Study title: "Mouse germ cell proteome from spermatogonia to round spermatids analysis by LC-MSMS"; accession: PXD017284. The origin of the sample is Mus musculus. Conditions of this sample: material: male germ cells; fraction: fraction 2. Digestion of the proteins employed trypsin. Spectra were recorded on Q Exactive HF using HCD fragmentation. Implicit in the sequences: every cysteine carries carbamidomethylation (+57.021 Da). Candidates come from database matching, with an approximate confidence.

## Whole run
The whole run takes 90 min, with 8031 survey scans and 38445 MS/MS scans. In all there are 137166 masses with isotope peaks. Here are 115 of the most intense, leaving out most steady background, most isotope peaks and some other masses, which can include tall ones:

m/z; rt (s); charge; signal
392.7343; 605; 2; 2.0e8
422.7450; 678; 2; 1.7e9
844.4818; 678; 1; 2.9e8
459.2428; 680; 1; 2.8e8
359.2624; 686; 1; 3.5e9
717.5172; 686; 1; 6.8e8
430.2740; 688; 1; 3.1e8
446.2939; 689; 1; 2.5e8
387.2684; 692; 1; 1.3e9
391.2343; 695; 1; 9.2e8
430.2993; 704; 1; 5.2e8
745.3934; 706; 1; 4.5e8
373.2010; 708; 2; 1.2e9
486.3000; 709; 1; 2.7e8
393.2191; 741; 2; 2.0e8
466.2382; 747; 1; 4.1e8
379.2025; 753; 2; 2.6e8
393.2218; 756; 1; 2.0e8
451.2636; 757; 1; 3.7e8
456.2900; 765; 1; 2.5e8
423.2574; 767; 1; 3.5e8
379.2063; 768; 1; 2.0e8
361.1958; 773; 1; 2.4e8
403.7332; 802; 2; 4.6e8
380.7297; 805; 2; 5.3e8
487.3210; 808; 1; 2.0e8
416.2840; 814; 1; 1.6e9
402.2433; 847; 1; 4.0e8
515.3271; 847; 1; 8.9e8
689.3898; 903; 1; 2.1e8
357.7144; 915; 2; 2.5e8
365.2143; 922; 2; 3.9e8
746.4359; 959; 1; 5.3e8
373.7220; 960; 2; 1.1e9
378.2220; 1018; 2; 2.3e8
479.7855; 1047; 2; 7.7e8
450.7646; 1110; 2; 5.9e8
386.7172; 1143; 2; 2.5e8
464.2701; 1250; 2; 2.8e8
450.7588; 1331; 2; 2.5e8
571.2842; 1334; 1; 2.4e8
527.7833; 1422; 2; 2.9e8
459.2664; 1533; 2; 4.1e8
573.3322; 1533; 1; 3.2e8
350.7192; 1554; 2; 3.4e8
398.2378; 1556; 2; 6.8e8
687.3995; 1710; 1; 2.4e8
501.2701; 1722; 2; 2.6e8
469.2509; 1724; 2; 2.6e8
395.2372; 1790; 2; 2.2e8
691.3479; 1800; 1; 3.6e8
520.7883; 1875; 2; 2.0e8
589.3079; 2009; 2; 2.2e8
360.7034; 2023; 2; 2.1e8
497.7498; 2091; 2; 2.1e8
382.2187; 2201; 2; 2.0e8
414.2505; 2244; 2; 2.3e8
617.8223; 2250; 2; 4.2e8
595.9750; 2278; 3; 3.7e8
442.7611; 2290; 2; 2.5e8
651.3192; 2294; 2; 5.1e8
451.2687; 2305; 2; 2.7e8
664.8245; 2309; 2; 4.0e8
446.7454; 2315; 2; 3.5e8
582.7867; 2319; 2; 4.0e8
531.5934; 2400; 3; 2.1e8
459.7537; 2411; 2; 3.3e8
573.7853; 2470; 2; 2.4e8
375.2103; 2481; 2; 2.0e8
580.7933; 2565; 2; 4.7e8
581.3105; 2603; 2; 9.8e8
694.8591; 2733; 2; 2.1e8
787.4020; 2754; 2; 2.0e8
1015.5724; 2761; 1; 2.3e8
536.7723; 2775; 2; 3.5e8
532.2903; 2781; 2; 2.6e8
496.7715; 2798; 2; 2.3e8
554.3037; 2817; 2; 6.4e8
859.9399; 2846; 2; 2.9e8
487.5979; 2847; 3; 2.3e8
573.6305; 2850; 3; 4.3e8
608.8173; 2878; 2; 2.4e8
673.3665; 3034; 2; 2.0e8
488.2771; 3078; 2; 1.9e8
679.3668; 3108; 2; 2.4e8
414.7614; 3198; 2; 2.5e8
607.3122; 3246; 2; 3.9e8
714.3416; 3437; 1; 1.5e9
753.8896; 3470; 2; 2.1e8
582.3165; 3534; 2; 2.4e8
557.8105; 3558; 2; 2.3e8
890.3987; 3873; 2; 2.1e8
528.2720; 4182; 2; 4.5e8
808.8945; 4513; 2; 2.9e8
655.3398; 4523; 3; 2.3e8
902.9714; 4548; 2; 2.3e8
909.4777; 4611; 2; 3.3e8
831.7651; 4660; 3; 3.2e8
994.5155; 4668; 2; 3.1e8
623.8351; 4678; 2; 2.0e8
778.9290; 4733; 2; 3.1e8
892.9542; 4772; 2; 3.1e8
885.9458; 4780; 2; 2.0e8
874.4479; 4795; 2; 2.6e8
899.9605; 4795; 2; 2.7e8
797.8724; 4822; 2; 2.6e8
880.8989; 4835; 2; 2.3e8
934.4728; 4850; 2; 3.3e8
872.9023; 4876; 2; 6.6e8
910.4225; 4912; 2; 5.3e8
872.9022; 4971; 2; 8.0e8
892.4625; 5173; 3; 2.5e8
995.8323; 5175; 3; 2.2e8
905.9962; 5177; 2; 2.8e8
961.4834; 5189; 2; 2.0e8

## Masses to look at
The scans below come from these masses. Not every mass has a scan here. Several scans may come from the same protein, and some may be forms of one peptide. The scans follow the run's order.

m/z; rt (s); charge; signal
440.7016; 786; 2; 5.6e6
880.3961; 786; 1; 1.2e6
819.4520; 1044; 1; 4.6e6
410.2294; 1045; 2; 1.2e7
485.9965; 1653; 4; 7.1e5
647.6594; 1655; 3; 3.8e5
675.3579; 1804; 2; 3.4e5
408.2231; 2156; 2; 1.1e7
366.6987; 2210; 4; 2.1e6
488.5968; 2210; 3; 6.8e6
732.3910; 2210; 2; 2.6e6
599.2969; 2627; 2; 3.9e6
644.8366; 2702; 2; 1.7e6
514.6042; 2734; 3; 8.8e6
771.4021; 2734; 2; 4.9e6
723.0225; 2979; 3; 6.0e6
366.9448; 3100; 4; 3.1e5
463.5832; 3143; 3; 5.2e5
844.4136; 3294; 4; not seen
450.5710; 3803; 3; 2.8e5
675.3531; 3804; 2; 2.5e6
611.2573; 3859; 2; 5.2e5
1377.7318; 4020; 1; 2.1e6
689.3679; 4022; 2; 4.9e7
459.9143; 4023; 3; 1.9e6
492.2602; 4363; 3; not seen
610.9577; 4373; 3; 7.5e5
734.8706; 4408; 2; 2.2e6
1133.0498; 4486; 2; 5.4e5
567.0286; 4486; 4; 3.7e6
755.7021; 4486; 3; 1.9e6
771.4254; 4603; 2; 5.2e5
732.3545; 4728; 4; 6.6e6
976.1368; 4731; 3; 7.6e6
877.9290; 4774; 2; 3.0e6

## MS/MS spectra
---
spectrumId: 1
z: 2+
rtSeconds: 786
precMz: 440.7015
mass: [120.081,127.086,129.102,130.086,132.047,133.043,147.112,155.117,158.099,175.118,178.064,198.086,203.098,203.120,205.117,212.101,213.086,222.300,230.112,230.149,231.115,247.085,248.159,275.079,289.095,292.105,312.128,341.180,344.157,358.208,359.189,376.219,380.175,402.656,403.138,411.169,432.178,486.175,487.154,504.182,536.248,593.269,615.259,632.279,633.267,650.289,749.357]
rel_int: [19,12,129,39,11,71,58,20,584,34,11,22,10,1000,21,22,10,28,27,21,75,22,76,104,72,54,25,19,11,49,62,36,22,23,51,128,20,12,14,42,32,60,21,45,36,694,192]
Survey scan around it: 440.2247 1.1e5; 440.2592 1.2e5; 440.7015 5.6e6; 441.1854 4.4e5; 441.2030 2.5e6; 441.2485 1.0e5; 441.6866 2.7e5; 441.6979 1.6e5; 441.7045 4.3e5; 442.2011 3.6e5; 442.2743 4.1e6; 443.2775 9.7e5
Candidate: MVGGCQTK
P(correct): 99%
Could also be: none
Source protein: Leucine-rich repeat-containing protein 47 (Lrrc47, Q505F5)
Fragment matches: 129.102: y1-H2O | 130.086: y1-NH3 | 133.043: immonium C(cam) | 147.112: y1 | 203.120: a2 | 212.101: internal QT-H2O | 230.112: internal QT | 230.149: y2-H2O | 231.115: b2 | 248.159: y2 | 275.079: internal GGC | 289.095: internal CQ | 358.208: y3-H2O | 359.189: y3-NH3 | 376.219: y3 | 403.138: internal GGCQ | 536.248: y4 | 593.269: y5 | 632.279: y6-H2O | 633.267: y6-NH3 | 650.289: y6 | 749.357: y7

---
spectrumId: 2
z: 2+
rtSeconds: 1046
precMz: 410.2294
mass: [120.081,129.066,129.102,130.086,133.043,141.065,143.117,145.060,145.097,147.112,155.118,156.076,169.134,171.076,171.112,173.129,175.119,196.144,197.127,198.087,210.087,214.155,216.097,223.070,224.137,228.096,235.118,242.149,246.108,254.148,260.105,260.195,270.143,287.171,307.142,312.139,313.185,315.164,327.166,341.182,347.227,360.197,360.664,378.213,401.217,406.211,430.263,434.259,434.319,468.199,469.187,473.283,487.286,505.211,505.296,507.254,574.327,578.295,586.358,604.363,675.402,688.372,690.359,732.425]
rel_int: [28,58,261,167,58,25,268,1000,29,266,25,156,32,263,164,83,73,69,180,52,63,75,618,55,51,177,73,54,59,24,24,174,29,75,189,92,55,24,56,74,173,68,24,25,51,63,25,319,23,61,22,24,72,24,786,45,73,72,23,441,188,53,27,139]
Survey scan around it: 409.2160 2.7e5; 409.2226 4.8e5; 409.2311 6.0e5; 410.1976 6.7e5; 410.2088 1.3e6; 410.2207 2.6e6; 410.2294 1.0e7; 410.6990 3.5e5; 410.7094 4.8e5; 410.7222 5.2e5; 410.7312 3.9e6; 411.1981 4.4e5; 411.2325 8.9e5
Candidate: SGAVASSLK
P(correct): 99%
Could also be: none
Source protein: Tetratricopeptide repeat protein 27 (Ttc27, Q8CD92)
Fragment matches: 129.066: internal GA | 129.102: y1-H2O | 130.086: y1-NH3 | 143.117: internal AV-CO | 145.060: b2 | 147.112: y1 | 171.112: internal AV | 198.087: b3-H2O | 216.097: b3 | 228.096: internal ASS-H2O | 242.149: internal AVA | 246.108: internal ASS | 260.195: y2 | 287.171: a4 | 315.164: b4 | 347.227: y3 | 434.259: y4 | 487.286: y5-H2O | 505.296: y5 | 586.358: y6-H2O | 604.363: y6 | 675.402: y7 | 732.425: y8
Apparently also in the isolation window: MNTLANR (2+, m/z 410.21): 175.119: y1 | 360.197: y3 | 473.283: y4 | 574.327: y5 | 688.372: y6

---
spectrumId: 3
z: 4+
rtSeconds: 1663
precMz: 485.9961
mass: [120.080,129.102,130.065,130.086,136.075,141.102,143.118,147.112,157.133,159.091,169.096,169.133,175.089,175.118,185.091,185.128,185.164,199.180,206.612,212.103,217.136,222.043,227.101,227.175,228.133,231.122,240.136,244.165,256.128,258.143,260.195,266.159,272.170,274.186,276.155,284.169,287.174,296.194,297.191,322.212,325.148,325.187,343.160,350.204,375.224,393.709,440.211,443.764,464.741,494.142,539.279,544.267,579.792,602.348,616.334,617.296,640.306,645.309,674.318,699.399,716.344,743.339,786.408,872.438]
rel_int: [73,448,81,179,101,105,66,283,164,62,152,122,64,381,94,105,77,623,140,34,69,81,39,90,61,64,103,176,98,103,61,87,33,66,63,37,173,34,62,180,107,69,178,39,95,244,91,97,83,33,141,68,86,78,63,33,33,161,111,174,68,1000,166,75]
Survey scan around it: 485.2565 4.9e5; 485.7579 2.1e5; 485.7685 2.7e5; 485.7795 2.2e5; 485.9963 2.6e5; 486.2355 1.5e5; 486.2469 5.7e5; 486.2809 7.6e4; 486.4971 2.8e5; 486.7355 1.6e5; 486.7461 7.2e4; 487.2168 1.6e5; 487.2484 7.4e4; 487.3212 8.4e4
Candidate: PASSPVIMASQTTHKEEK
P(correct): 99%
Could also be: none
Source protein: Coatomer subunit beta' (Copb2, O55029)
Fragment matches: 129.102: y1-H2O | 130.065: y2-NH3 2+ | 130.086: y1-NH3 | 141.102: a2 | 147.112: y1 | 169.096: b2 | 228.133: a3 | 256.128: b3 | 258.143: y2-H2O | 276.155: y2 | 325.148: b4-H2O | 343.160: b4 | 440.211: b5 | 539.279: b6 | 544.267: y9 2+ | 579.792: y10 2+ | 645.309: y11 2+ | 872.438: y7

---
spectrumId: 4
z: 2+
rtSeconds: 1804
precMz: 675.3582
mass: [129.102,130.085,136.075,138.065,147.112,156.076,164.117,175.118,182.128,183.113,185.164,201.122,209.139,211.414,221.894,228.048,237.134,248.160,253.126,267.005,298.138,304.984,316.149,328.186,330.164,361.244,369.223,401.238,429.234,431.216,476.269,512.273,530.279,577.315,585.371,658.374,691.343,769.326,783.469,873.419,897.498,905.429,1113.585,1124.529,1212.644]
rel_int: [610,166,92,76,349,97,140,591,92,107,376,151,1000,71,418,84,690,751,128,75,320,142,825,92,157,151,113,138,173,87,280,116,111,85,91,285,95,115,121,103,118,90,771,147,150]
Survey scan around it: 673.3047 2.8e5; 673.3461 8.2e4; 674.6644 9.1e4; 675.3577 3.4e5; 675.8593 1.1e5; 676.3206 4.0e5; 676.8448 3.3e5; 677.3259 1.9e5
Candidate: HVSENPTPLTVR
P(correct): 99%
Could also be: none
Source protein: Leucine-rich repeat-containing protein 47 (Lrrc47, Q505F5)
Fragment matches: 175.118: y1 | 209.139: a2 | 237.134: b2 | 298.138: internal VSE-H2O | 316.149: internal VSE | 585.371: y5 | 783.469: y7 | 897.498: y8 | 1113.585: y10 | 1212.644: y11

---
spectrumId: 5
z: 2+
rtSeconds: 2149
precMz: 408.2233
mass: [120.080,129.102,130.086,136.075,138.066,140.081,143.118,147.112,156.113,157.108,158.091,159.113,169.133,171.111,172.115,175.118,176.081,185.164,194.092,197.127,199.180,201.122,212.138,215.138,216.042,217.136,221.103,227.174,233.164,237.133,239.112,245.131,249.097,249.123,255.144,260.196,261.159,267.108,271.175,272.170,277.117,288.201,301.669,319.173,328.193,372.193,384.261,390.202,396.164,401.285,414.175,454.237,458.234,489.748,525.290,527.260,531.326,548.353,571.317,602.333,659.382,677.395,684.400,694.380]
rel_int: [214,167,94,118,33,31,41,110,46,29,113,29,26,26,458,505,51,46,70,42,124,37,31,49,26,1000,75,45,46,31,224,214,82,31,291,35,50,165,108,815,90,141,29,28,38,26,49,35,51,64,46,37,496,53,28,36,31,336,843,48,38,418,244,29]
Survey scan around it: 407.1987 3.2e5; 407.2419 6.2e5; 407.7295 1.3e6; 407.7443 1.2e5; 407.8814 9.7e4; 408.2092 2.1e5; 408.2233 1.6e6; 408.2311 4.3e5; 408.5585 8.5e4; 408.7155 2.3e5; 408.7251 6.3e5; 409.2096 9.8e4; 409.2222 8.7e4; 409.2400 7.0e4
Candidate: MLIGEPR
P(correct): 99%
Could also be: none
Source protein: Cleavage stimulation factor subunit 2 tau variant (Cstf2t, Q8C7E9)
Fragment matches: 143.118: internal IG-CO | 157.108: y1-H2O | 158.091: y1-NH3 | 171.111: internal IG | 175.118: y1 | 199.180: internal LI-CO | 217.136: a2 | 227.174: internal LI | 245.131: b2 | 255.144: y2-NH3 | 272.170: y2 | 458.234: y4 | 571.317: y5 | 684.400: y6

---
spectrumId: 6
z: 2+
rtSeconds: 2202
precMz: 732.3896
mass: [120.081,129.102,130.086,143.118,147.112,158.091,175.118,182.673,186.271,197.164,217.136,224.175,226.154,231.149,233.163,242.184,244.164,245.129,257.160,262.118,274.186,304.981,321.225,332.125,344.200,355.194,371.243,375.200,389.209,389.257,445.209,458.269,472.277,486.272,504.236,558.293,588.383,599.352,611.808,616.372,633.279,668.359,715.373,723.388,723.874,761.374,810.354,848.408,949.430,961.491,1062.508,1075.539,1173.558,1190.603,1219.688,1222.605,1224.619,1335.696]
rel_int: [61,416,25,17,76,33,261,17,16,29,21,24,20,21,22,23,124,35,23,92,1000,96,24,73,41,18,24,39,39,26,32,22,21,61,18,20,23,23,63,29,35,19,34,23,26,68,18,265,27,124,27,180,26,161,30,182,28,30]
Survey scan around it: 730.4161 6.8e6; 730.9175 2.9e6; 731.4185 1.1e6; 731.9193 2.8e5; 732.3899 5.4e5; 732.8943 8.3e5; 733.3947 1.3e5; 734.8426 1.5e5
Candidate: KLFNLSKEDDVR
P(correct): 99%
Could also be: none
Source protein: Small ribosomal subunit protein eS6 (Rps6, P62754)
Fragment matches: 120.081: immonium F | 158.091: y1-NH3 | 175.118: y1 | 224.175: b2-H2O | 242.184: b2 | 257.160: y2-NH3 | 262.118: internal FN | 274.186: y2 | 371.243: b3-H2O | 375.200: internal LFN | 389.209: y3 | 389.257: b3 | 486.272: b4-NH3 | 504.236: y4 | 588.383: a5 | 599.352: b5-NH3 | 611.808: y10 2+ | 616.372: b5 | 633.279: y5 | 668.359: y11 2+ | 723.388: p-H2O 2+ | 723.874: p-NH3 2+ | 761.374: y6 | 848.408: y7 | 961.491: y8 | 1075.539: y9 | 1173.558: b10-NH3 | 1190.603: b10 | 1222.605: y10 | 1335.696: y11

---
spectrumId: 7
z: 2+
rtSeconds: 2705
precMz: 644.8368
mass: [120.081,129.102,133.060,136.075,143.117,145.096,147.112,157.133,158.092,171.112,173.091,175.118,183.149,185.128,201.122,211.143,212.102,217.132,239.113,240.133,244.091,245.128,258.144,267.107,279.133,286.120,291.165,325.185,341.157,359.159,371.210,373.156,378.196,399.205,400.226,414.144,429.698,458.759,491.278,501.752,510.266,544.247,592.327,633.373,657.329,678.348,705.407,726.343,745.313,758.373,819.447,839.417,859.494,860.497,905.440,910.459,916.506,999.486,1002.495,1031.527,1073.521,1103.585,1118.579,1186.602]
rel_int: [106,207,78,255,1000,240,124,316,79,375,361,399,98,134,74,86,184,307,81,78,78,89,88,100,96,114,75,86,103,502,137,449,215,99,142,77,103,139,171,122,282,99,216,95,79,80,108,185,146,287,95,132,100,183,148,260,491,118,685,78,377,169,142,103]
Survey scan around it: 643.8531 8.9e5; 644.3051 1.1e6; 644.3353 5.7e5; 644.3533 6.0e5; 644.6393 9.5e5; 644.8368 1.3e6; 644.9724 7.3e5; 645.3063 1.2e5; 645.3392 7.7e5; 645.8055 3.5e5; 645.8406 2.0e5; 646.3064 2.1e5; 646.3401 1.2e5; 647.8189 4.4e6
Candidate: GLSDPNLTLSSGK
P(correct): 99%
Could also be: none
Source protein: Leucine-rich repeat-containing protein 47 (Lrrc47, Q505F5)
Fragment matches: 129.102: y1-H2O | 143.117: a2 | 147.112: y1 | 171.112: b2 | 240.133: b3-H2O | 258.144: b3 | 291.165: y3 | 325.185: internal PNL | 378.196: y4 | 458.759: y9 2+ | 491.278: y5 | 592.327: y6 | 705.407: y7 | 819.447: y8 | 916.506: y9 | 1031.527: y10

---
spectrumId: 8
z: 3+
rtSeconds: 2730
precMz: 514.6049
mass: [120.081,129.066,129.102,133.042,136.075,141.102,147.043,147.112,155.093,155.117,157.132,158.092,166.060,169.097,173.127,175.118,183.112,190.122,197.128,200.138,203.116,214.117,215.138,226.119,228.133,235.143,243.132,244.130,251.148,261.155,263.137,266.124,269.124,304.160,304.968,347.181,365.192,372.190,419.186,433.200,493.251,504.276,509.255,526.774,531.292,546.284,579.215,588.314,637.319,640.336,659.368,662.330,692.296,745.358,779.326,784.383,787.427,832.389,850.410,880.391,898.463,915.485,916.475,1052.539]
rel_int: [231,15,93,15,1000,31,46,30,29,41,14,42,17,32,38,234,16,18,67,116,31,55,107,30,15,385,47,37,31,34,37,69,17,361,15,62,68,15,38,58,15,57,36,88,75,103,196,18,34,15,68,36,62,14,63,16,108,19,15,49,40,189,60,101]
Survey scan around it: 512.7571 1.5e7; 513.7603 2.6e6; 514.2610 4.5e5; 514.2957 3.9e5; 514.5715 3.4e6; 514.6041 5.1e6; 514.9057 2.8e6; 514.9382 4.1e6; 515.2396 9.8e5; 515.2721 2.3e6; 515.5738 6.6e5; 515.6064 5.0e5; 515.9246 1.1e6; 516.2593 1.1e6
Candidate: YVNIHQQLLEER
P(correct): 99%
Could also be: none
Source protein: Tetratricopeptide repeat protein 27 (Ttc27, Q8CD92)
Fragment matches: 136.075: immonium Y | 158.092: y1-NH3 | 175.118: y1 | 200.138: internal NI-CO | 214.117: internal VN | 215.138: internal LE-CO | 228.133: internal NI | 235.143: a2 | 243.132: internal LE | 251.148: internal IH | 263.137: b2 | 266.124: internal HQ | 304.160: y2 | 365.192: internal NIH | 433.200: y3 | 493.251: internal NIHQ | 526.774: y8 2+ | 546.284: y4 | 640.336: y10 2+ | 659.368: y5 | 787.427: y6 | 898.463: y7-NH3 | 915.485: y7 | 1052.539: y8
Apparently also in the isolation window: KPASFMTSICDER (3+, m/z 514.57): 419.186: y3 | 531.292: b5 | 579.215: y4 | 662.330: b6 | 692.296: y5 | 779.326: y6 | 850.410: b8

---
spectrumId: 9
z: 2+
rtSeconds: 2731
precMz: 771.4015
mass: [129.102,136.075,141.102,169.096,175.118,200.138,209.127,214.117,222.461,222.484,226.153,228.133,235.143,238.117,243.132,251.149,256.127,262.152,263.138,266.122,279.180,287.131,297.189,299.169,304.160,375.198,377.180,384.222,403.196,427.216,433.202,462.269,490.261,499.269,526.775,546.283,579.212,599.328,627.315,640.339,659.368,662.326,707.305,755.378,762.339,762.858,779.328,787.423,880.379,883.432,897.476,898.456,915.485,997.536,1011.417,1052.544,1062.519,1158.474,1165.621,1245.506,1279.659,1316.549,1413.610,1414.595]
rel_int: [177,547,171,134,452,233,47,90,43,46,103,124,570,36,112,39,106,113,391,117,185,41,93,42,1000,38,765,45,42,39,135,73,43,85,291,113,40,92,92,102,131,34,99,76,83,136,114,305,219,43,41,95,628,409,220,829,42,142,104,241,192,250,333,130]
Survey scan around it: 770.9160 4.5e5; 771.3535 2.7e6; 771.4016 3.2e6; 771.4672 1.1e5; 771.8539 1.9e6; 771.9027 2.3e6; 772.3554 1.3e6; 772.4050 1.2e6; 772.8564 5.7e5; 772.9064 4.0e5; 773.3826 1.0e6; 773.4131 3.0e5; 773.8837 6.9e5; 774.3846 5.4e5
Same neutral mass as scan 8, at another charge and at about the same time. Recurring here: scan 8's y3, y4, y5, y6, y7, y8, y8 2+ and y10 2+.
Candidate: YVNIHQQLLEER
P(correct): 99%
Could also be: none
Source protein: Tetratricopeptide repeat protein 27 (Ttc27, Q8CD92)
Fragment matches: 136.075: immonium Y | 175.118: y1 | 200.138: internal NI-CO | 214.117: internal VN | 228.133: internal NI | 235.143: a2 | 243.132: internal LE | 251.149: internal IH | 263.138: b2 | 266.122: internal HQ | 287.131: y2-NH3 | 304.160: y2 | 377.180: b3 | 433.202: y3 | 462.269: a4 | 490.261: b4 | 526.775: y8 2+ | 546.283: y4 | 599.328: a5 | 627.315: b5 | 640.339: y10 2+ | 659.368: y5 | 755.378: b6 | 787.423: y6 | 883.432: b7 | 897.476: y7-H2O | 898.456: y7-NH3 | 915.485: y7 | 1052.544: y8 | 1165.621: y9 | 1279.659: y10
Apparently also in the isolation window: KPASFMTSICDER (2+, m/z 771.35): 226.153: b2 | 297.189: b3 | 384.222: b4 | 579.212: y4 | 662.326: b6 | 779.328: y6 | 880.379: y7 | 1011.417: y8 | 1316.549: y11 | 1413.610: y12

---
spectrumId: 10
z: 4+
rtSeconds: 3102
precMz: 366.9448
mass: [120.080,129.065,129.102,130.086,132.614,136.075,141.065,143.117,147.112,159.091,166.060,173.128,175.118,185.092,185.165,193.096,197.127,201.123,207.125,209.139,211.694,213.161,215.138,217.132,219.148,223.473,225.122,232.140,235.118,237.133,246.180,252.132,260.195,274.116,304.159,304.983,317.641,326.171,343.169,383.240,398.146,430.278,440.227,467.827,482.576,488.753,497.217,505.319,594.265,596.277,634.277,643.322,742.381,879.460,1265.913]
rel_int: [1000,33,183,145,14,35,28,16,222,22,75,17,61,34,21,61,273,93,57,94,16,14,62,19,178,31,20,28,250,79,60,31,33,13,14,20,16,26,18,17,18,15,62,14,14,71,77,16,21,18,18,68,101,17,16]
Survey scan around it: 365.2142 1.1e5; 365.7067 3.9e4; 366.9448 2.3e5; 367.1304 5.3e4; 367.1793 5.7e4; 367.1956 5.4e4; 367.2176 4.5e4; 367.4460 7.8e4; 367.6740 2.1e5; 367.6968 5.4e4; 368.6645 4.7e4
Candidate: ELFVPHVMEHVK
P(correct): 99%
Could also be: none
Source protein: Rearranged L-myc fusion sequence (Rlf, A2A7F4)
Fragment matches: 120.080: immonium F | 129.102: y1-H2O | 130.086: y1-NH3 | 147.112: y1 | 197.127: internal VP | 207.125: internal PH-CO | 209.139: internal HV-CO | 215.138: a2 | 225.122: b2-H2O | 235.118: internal PH | 237.133: internal HV | 246.180: y2 | 326.171: y8 3+ | 383.240: y3 | 398.146: internal MEH | 440.227: y7 2+ | 488.753: y8 2+ | 497.217: internal HVME | 594.265: internal PHVME | 643.322: y5 | 742.381: y6

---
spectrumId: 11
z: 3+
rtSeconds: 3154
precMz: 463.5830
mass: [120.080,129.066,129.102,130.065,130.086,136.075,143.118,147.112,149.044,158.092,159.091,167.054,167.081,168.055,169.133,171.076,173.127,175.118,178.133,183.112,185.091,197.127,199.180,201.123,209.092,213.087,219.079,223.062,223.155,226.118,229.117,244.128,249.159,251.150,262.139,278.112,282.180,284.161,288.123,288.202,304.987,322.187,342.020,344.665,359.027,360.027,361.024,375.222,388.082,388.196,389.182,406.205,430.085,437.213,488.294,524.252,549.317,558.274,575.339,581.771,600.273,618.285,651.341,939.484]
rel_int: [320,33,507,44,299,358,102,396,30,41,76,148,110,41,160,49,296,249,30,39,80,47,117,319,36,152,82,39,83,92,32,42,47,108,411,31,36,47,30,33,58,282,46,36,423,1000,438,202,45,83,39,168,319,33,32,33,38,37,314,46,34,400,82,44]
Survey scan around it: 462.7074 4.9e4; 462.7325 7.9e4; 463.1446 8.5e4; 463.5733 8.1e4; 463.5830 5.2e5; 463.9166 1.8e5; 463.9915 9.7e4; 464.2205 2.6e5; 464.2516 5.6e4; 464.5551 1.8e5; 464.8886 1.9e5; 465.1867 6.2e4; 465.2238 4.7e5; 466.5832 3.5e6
Candidate: KNYPDPVSIIDK
P(correct): 99%
Could also be: none
Source protein: Isoleucine--tRNA ligase, cytoplasmic (Iars1, Q8BU30)
Fragment matches: 129.102: y1-H2O | 130.086: y1-NH3 | 136.075: immonium Y | 147.112: y1 | 226.118: b2-NH3 | 244.128: y2-H2O | 262.139: y2 | 284.161: internal PVS | 375.222: y3 | 388.196: b3-H2O | 389.182: b3-NH3 | 406.205: b3 | 575.339: y5 | 600.273: b5-H2O | 618.285: b5

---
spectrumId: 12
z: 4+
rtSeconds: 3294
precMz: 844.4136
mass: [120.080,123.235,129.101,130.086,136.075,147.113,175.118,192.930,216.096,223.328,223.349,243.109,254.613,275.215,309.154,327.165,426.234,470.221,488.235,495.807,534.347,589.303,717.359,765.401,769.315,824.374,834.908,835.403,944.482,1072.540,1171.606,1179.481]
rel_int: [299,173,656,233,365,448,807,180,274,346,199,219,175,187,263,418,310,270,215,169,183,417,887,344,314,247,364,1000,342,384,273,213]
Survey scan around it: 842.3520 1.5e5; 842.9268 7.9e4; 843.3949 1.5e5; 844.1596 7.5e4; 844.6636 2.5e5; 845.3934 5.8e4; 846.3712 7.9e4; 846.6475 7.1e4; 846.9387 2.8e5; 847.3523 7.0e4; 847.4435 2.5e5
Candidate: ASETVSEASPSSTASQTGVPTQVVQQVQGTQQR via the M+1 peak
P(correct): 60%
Could also be: none
Source protein: MHC class II regulatory factor RFX1 (Rfx1, P48377), if the peptide is right
Fragment matches: 175.118: y1 | 309.154: internal PTQ-H2O | 327.165: internal PTQ | 426.234: internal VPTQ | 470.221: b5-H2O | 488.235: b5 | 589.303: y5 | 717.359: y6 | 944.482: y8 | 1072.540: y9 | 1171.606: y10

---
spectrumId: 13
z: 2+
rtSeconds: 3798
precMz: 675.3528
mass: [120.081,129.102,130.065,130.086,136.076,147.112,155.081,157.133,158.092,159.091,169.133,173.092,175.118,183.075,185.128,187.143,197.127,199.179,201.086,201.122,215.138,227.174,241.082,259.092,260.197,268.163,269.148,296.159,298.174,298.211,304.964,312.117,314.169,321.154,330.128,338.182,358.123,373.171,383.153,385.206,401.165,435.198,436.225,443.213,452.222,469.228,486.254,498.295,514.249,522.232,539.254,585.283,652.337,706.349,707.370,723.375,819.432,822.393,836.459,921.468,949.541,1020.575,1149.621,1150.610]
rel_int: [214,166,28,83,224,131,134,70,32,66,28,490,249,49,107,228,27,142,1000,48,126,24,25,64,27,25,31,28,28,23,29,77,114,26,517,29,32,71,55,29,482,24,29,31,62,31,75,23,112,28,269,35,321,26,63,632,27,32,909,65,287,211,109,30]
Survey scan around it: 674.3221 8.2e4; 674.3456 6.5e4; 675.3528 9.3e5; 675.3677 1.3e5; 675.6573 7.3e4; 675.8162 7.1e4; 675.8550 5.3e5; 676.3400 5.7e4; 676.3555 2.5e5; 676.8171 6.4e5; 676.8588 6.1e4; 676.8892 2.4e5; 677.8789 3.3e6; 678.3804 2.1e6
Candidate: AEEAIIALSNYR
P(correct): 99%
Could also be: none
Source protein: Phosphatidylinositol-3,5-bisphosphate 3-phosphatase MTMR3 (Mtmr3, Q8K296)
Fragment matches: 136.076: immonium Y | 157.133: internal AI-CO | 158.092: y1-NH3 | 173.092: a2 | 175.118: y1 | 183.075: b2-H2O | 185.128: internal AI | 199.179: internal II-CO | 201.086: b2 | 201.122: internal LS | 227.174: internal II | 241.082: internal EE-H2O | 259.092: internal EE | 296.159: internal EAI-H2O | 298.211: internal AII | 312.117: b3-H2O | 314.169: internal EAI | 321.154: y2-NH3 | 330.128: b3 | 338.182: y2 | 373.171: a4 | 383.153: b4-H2O | 401.165: b4 | 435.198: y3-NH3 | 443.213: internal EEAI | 452.222: y3 | 486.254: a5 | 514.249: b5 | 522.232: y4-NH3 | 539.254: y4 | 652.337: y5 | 706.349: y6-NH3 | 723.375: y6 | 819.432: y7-NH3 | 836.459: y7 | 949.541: y8 | 1020.575: y9 | 1149.621: y10

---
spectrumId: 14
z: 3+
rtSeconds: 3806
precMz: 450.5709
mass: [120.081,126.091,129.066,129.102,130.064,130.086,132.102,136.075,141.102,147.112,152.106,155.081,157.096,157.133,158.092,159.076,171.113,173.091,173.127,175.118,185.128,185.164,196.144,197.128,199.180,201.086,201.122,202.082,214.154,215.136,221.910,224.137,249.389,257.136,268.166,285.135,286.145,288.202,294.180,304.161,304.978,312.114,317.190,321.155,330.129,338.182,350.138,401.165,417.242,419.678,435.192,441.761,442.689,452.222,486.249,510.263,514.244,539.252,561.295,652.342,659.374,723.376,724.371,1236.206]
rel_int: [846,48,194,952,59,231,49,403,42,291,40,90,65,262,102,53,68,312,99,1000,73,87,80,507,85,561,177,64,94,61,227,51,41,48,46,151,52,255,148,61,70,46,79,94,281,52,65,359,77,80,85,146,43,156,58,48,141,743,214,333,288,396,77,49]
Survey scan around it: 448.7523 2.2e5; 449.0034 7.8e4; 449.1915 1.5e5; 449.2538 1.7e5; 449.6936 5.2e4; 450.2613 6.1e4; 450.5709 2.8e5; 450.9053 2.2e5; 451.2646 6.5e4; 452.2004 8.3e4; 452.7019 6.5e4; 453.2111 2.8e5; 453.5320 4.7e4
The same neutral mass as scan 13, in a different charge state and at about the same time. The peaks in common include scan 13's b4, b5, y1, y2, y3, y4, y5 and y6.
Candidate: AEEAIIALSNYR
P(correct): 99%
Could also be: none
Source protein: Phosphatidylinositol-3,5-bisphosphate 3-phosphatase MTMR3 (Mtmr3, Q8K296)
Fragment matches: 136.075: immonium Y | 157.133: internal AI-CO | 158.092: y1-NH3 | 173.091: a2 | 173.127: internal LS-CO | 175.118: y1 | 185.128: internal AI | 201.086: b2 | 201.122: internal LS | 202.082: internal SN | 321.155: y2-NH3 | 330.129: b3 | 338.182: y2 | 401.165: b4 | 435.192: y3-NH3 | 452.222: y3 | 514.244: b5 | 539.252: y4 | 652.342: y5 | 723.376: y6

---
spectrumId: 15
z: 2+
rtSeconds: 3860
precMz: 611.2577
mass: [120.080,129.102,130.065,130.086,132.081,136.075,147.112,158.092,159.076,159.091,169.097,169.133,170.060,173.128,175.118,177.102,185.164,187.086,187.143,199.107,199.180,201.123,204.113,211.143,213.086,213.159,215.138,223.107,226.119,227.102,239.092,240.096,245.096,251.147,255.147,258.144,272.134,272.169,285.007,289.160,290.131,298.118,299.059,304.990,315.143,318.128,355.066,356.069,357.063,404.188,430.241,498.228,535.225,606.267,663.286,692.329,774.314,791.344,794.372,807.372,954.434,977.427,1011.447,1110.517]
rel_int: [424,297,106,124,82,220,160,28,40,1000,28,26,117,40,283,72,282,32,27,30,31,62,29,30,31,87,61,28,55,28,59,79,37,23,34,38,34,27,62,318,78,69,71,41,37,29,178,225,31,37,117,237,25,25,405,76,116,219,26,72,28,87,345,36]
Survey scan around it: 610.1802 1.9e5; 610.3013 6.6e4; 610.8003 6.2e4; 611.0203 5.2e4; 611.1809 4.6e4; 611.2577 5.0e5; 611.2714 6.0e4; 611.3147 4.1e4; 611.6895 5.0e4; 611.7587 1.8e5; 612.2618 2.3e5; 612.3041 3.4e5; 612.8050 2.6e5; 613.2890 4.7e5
Candidate: [+42.0106]-AMWQGAMDNR
P(correct): 99%
Could also be: none
Source protein: H(+)/Cl(-) exchange transporter 5 (Clcn5, Q9WVD4)
Fragment matches: 158.092: y1-NH3 | 159.091: immonium W | 175.118: y1 | 245.096: b2 | 272.134: y2-NH3 | 289.160: y2 | 404.188: y3 | 535.225: y4 | 606.267: y5 | 663.286: y6 | 774.314: y7-NH3 | 791.344: y7 | 977.427: y8

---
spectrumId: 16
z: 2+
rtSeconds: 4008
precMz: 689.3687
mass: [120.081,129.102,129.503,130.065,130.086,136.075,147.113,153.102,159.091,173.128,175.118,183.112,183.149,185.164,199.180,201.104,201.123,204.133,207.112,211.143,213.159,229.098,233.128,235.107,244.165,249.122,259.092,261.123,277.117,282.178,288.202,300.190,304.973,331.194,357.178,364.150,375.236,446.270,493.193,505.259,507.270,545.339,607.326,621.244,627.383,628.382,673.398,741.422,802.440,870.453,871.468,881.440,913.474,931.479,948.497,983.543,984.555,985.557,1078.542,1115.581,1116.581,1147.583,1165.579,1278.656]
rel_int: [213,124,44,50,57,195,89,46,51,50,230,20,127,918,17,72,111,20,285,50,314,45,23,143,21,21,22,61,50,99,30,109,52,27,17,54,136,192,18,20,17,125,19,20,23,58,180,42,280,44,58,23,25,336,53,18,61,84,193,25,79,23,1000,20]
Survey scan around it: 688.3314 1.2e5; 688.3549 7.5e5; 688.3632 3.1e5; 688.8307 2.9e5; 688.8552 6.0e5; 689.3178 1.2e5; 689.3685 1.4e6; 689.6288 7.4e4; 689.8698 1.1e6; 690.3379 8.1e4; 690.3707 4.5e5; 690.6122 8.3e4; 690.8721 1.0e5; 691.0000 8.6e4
Candidate: VISFEEQVASIR
P(correct): 99%
Could also be: none
Source protein: COP9 signalosome complex subunit 4 (Cops4, O88544)
Fragment matches: 120.081: immonium F | 173.128: internal IS-CO | 175.118: y1 | 183.112: internal IS-H2O | 185.164: a2 | 201.123: internal IS | 207.112: internal SF-CO | 213.159: b2 | 235.107: internal SF | 249.122: internal FE-CO | 259.092: internal EE | 277.117: internal FE | 282.178: b3-H2O | 288.202: y2 | 300.190: b3 | 357.178: internal EQV | 364.150: internal SFE | 375.236: y3 | 446.270: y4 | 493.193: internal SFEE | 545.339: y5 | 673.398: y6 | 802.440: y7 | 913.474: y8-H2O | 931.479: y8 | 1078.542: y9 | 1165.579: y10 | 1278.656: y11

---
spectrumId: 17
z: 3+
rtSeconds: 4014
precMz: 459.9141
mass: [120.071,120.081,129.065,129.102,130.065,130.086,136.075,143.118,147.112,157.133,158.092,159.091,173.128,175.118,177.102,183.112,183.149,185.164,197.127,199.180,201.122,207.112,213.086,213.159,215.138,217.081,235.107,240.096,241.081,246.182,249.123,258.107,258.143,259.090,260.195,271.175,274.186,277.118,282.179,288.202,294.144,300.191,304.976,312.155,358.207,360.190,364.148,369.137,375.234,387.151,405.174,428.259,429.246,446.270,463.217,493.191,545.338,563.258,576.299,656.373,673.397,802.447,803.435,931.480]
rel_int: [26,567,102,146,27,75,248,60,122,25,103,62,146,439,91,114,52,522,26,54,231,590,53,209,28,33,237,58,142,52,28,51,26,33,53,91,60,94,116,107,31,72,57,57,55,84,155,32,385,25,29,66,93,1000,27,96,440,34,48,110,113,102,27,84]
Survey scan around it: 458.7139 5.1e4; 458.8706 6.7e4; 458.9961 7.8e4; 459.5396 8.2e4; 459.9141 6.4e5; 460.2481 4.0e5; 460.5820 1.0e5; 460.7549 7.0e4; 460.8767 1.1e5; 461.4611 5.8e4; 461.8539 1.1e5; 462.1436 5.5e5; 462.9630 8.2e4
Same neutral mass as scan 16, at another charge and at about the same time. Shared peaks include that scan's b3, y1, y2, y3, y4, y5, y6 and y8.
Candidate: VISFEEQVASIR
P(correct): 99%
Could also be: none
Source protein: COP9 signalosome complex subunit 4 (Cops4, O88544)
Fragment matches: 120.081: immonium F | 158.092: y1-NH3 | 173.128: internal IS-CO | 175.118: y1 | 183.112: internal IS-H2O | 185.164: a2 | 201.122: internal IS | 207.112: internal SF-CO | 213.159: b2 | 235.107: internal SF | 240.096: internal EQ-H2O | 241.081: internal EE-H2O | 249.123: internal FE-CO | 258.107: internal EQ | 258.143: internal VAS | 259.090: internal EE | 271.175: y2-NH3 | 277.118: internal FE | 282.179: b3-H2O | 288.202: y2 | 300.191: b3 | 358.207: y3-NH3 | 360.190: y9 3+ | 364.148: internal SFE | 369.137: internal EEQ-H2O | 375.234: y3 | 387.151: internal EEQ | 428.259: y4-H2O | 429.246: b4-H2O | 446.270: y4 | 493.191: internal SFEE | 545.338: y5 | 576.299: b5 | 656.373: y6-NH3 | 673.397: y6 | 931.480: y8

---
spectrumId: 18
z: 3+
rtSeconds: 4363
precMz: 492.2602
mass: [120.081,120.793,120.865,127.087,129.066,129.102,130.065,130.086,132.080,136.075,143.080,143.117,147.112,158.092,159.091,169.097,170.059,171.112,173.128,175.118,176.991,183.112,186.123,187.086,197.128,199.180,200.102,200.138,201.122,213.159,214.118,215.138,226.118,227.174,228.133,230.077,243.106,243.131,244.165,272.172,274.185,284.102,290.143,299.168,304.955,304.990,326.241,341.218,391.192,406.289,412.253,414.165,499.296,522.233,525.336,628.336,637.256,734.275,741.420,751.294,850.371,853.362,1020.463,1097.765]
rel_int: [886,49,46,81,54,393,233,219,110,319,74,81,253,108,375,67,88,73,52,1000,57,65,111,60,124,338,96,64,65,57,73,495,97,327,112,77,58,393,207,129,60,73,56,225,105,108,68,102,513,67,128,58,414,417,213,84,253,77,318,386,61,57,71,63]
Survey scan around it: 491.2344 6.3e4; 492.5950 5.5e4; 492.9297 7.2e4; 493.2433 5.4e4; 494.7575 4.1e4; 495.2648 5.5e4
Candidate: ILVQAVVNDMTDR via the M+1 peak
P(correct): 99%
Could also be: none
Source protein: Tetratricopeptide repeat protein 27 (Ttc27, Q8CD92)
Fragment matches: 158.092: y1-NH3 | 175.118: y1 | 199.180: a2 | 227.174: b2 | 290.143: y2 | 299.168: internal VQA | 326.241: b3 | 341.218: internal LVQ | 391.192: y3 | 412.253: internal LVQA | 522.233: y4 | 525.336: b5 | 637.256: y5 | 734.275: y6-NH3 | 751.294: y6 | 850.371: y7 | 1020.463: y9

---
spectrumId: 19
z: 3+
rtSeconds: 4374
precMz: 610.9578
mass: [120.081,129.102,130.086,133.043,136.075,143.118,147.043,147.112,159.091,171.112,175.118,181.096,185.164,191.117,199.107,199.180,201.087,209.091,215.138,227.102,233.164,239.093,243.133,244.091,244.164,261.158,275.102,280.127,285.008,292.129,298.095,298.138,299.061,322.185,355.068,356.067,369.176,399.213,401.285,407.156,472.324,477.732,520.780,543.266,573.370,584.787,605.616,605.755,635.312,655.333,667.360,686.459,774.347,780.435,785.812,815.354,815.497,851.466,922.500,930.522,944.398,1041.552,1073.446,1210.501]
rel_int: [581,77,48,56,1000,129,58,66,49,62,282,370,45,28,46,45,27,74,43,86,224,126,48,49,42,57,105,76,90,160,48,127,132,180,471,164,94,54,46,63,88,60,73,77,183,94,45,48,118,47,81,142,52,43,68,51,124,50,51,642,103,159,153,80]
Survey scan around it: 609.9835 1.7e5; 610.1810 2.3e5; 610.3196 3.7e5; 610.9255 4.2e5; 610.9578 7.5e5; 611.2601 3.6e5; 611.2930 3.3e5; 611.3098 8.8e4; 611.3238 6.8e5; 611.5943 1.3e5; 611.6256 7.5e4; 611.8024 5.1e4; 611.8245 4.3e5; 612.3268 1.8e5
Candidate: GLIVYQLENQPSEFR, carrying a calcium ion in place of two protons (+37.947 Da) at an undetermined site
P(correct): 40%
Could also be: none
Source protein: mRNA export factor (Rae1, Q8C570), if the peptide is right
Fragment matches: 120.081: immonium F | 136.075: immonium Y | 143.118: a2 | 171.112: b2 | 175.118: y1 | 322.185: y2 | 635.312: y5 | 774.347: y12 2+

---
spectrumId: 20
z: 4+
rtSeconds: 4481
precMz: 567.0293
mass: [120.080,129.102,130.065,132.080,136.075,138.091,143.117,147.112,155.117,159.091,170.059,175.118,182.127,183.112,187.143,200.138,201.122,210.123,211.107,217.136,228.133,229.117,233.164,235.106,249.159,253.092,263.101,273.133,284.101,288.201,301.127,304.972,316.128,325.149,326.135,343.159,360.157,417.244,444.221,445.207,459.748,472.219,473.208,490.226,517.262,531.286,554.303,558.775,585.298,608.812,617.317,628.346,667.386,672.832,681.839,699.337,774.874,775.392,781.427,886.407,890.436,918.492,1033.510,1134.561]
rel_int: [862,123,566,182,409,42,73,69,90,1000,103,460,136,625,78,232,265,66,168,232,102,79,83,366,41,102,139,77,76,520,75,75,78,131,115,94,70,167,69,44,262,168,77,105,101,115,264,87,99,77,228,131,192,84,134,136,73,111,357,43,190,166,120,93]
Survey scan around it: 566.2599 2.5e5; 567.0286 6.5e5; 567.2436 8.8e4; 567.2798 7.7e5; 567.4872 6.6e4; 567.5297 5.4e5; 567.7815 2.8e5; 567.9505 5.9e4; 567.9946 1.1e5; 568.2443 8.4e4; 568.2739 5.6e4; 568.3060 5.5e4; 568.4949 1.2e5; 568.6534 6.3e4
Candidate: QVDFLNWEVTDHNLHELR
P(correct): 99%
Could also be: none
Source protein: U3 small nucleolar ribonucleoprotein protein IMP3 (Imp3, Q921Y2)
Fragment matches: 120.080: immonium F | 159.091: immonium W | 175.118: y1 | 183.112: internal VT-H2O | 200.138: a2 | 201.122: internal VT | 210.123: b2-H2O | 211.107: b2-NH3 | 228.133: b2 | 229.117: internal EV | 235.106: internal DF-CO | 253.092: internal DH | 263.101: internal DF | 273.133: internal NW-CO | 288.201: y2 | 301.127: internal NW | 316.128: internal WE | 325.149: b3-H2O | 326.135: b3-NH3 | 343.159: b3 | 417.244: y3 | 459.748: y7 2+ | 472.219: b4-H2O | 490.226: b4 | 517.262: y8 2+ | 554.303: y4 | 558.775: y9-H2O 2+ | 585.298: b5-H2O | 617.317: y10 2+ | 667.386: y5 | 672.832: y11-H2O 2+ | 681.839: y11 2+ | 699.337: b6-H2O | 774.874: y12 2+ | 781.427: y6 | 886.407: b7-NH3 | 918.492: y7 | 1033.510: y8 | 1134.561: y9

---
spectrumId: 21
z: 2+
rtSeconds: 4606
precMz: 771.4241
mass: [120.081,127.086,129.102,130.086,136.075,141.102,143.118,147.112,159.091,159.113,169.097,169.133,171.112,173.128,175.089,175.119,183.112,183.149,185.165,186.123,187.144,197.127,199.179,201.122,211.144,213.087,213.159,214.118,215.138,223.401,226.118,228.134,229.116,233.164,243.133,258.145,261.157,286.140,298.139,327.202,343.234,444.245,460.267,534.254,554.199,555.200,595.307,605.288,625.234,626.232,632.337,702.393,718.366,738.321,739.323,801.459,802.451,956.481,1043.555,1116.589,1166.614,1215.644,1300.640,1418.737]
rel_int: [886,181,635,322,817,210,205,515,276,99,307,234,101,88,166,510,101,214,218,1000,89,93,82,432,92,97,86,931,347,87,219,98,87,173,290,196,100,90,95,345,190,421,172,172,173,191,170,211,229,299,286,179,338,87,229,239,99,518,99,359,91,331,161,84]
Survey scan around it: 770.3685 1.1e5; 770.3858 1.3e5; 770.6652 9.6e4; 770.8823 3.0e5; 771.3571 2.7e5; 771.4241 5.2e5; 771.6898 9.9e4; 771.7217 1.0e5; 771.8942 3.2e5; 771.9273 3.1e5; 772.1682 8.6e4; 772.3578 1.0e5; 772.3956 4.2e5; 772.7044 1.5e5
Candidate: NVIVN[+0.9840]GLILASDGQK
P(correct): 98%
Could also be: none
Source protein: Isoleucine--tRNA ligase, cytoplasmic (Iars1, Q8BU30)
Fragment matches: 129.102: y1-H2O | 130.086: y1-NH3 | 147.112: y1 | 186.123: a2 | 214.118: b2 | 258.145: y2-NH3 | 286.140: internal N[+0.9840]GL | 327.202: b3 | 534.254: y5 | 605.288: y6 | 718.366: y7 | 1116.589: y11 | 1215.644: y12

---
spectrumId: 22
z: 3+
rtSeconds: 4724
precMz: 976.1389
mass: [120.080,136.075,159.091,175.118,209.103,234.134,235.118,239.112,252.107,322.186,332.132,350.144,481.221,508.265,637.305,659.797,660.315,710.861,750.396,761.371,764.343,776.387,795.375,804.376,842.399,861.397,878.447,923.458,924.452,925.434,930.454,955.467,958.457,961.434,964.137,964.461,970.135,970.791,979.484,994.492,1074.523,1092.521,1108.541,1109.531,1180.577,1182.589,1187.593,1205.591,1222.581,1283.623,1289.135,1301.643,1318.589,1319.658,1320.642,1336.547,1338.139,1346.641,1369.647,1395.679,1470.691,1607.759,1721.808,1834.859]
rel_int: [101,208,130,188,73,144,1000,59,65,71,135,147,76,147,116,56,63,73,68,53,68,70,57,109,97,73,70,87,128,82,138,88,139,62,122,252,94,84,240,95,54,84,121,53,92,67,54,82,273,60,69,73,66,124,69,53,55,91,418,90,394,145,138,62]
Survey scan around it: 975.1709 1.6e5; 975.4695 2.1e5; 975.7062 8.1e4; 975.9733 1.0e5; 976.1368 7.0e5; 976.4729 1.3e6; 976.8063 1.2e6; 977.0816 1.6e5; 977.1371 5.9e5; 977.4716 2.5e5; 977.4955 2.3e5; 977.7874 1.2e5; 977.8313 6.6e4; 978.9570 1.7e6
Candidate: HPN[+0.9840]GTQETILLNHTFNETQIEWFR
P(correct): 99%
Could also be: none
Source protein: Aconitate hydratase, mitochondrial (Aco2, Q99KI0)
Fragment matches: 120.080: immonium F | 159.091: immonium W | 175.118: y1 | 235.118: b2 | 239.112: internal HT | 252.107: internal NH | 322.186: y2 | 332.132: b3-H2O | 350.144: b3 | 481.221: b9-H2O 2+ | 508.265: y3 | 637.305: y4 | 750.396: y5 | 795.375: y12-H2O 2+ | 804.376: y12 2+ | 861.397: y13 2+ | 878.447: y6 | 930.454: y23 3+ | 961.434: b9-H2O | 970.135: p-H2O 3+ | 979.484: y7 | 1074.523: b10-H2O | 1092.521: b10 | 1108.541: y8 | 1187.593: b11-H2O | 1222.581: y9 | 1289.135: y21 2+ | 1301.643: b12-H2O | 1319.658: b12 | 1338.139: y22-NH3 2+ | 1346.641: y22 2+ | 1369.647: y10 | 1470.691: y11 | 1607.759: y12 | 1721.808: y13 | 1834.859: y14

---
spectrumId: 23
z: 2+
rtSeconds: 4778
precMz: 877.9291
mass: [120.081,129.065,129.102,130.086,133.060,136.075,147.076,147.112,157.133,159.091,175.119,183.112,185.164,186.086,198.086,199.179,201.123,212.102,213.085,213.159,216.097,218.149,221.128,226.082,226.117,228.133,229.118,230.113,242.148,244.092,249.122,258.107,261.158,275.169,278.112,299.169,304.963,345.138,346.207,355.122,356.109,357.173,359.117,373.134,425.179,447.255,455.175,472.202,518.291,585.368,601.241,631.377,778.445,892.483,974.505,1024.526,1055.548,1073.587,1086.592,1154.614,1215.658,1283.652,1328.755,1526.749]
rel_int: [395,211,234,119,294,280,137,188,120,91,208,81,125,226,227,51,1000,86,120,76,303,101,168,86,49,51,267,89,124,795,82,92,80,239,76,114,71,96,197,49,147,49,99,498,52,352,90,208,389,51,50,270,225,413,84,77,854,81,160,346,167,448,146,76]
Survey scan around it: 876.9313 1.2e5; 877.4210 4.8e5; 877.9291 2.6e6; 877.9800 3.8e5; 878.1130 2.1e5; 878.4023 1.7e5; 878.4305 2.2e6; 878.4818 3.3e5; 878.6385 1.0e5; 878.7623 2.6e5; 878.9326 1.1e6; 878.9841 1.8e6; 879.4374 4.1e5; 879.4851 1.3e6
Candidate: DIN[+0.9840]QEVYNFLATAGAK
P(correct): 95%
Could also be: none
Source protein: Aconitate hydratase, mitochondrial (Aco2, Q99KI0)
Fragment matches: 120.081: immonium F | 129.065: internal AG | 129.102: y1-H2O | 130.086: y1-NH3 | 136.075: immonium Y | 147.112: y1 | 201.123: a2 | 212.102: internal TAG-H2O | 216.097: internal N[+0.9840]Q-CO | 218.149: y2 | 229.118: b2 | 230.113: internal TAG | 244.092: internal N[+0.9840]Q | 258.107: internal QE | 261.158: internal FL | 275.169: y3 | 278.112: internal YN | 346.207: y4 | 355.122: internal N[+0.9840]QE-H2O | 357.173: internal IN[+0.9840]Q | 373.134: internal N[+0.9840]QE | 425.179: internal YNF | 447.255: y5 | 455.175: b4-NH3 | 472.202: b4 | 518.291: y6 | 601.241: b5 | 631.377: y7 | 778.445: y8 | 892.483: y9 | 1055.548: y10 | 1154.614: y11 | 1283.652: y12 | 1526.749: y14

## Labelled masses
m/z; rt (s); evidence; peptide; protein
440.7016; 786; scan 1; MVGGCQTK; Lrrc47
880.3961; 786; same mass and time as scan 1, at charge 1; MVGGCQTK; Lrrc47
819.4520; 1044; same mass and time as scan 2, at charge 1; SGAVASSLK; Ttc27
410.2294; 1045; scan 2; SGAVASSLK; Ttc27
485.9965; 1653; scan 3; PASSPVIMASQTTHKEEK; Copb2
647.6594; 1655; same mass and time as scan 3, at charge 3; PASSPVIMASQTTHKEEK; Copb2
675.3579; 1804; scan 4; HVSENPTPLTVR; Lrrc47
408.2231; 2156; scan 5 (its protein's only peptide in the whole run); MLIGEPR; Cstf2t (rests on one peptide)
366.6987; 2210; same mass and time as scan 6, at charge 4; KLFNLSKEDDVR; Rps6
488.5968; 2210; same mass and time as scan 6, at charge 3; KLFNLSKEDDVR; Rps6
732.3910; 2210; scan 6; KLFNLSKEDDVR; Rps6
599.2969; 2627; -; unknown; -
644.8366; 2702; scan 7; GLSDPNLTLSSGK; Lrrc47
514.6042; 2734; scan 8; YVNIHQQLLEER; Ttc27
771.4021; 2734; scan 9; YVNIHQQLLEER; Ttc27
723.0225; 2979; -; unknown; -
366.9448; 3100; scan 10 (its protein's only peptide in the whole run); ELFVPHVMEHVK; Rlf (rests on one peptide)
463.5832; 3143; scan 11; KNYPDPVSIIDK; Iars1
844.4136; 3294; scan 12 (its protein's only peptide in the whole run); ASETVSEASPSSTASQTGVPTQVVQQVQGTQQR via the M+1 peak (uncertain); Rfx1, if the peptide is right (rests on one peptide)
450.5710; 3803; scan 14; AEEAIIALSNYR; Mtmr3
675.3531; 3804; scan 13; AEEAIIALSNYR; Mtmr3
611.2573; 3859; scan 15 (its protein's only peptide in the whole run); [+42.0106]-AMWQGAMDNR; Clcn5 (rests on one peptide)
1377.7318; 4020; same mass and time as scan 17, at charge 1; VISFEEQVASIR; Cops4
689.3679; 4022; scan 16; VISFEEQVASIR; Cops4
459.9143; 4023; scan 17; VISFEEQVASIR; Cops4
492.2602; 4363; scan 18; ILVQAVVNDMTDR via the M+1 peak; Ttc27
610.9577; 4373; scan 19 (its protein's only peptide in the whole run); GLIVYQLENQPSEFR plus a calcium ion in place of two protons (+37.947 Da), site not determined (only a guess); Rae1, if the peptide is right (rests on one peptide)
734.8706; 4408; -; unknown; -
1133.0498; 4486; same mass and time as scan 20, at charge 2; QVDFLNWEVTDHNLHELR; Imp3
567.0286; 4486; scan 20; QVDFLNWEVTDHNLHELR; Imp3
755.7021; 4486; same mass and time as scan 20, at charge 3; QVDFLNWEVTDHNLHELR; Imp3
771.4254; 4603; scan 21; NVIVN[+0.9840]GLILASDGQK; Iars1
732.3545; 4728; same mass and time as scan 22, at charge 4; HPN[+0.9840]GTQETILLNHTFNETQIEWFR; Aco2
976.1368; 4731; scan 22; HPN[+0.9840]GTQETILLNHTFNETQIEWFR; Aco2
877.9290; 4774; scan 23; DIN[+0.9840]QEVYNFLATAGAK; Aco2

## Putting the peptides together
- Scans 1, 4 and 7: 3 peptides of Leucine-rich repeat-containing protein 47 (Lrrc47, Q505F5). These scans cover residues 247-254, 312-323 and 528-540 of its 581 residues.
- Scans 2, 8, 9 and 18: 3 peptides of Tetratricopeptide repeat protein 27 (Ttc27, Q8CD92). These scans cover residues 192-203 and 674-695 of its 847 residues.
- Scans 11 and 21: 2 peptides of Isoleucine--tRNA ligase, cytoplasmic (Iars1, Q8BU30). These scans cover residues 586-600 and 606-617 of its 1262 residues.
- Scans 22 and 23: 2 peptides of Aconitate hydratase, mitochondrial (Aco2, Q99KI0). These scans cover residues 145-160 and 744-767 of its 780 residues.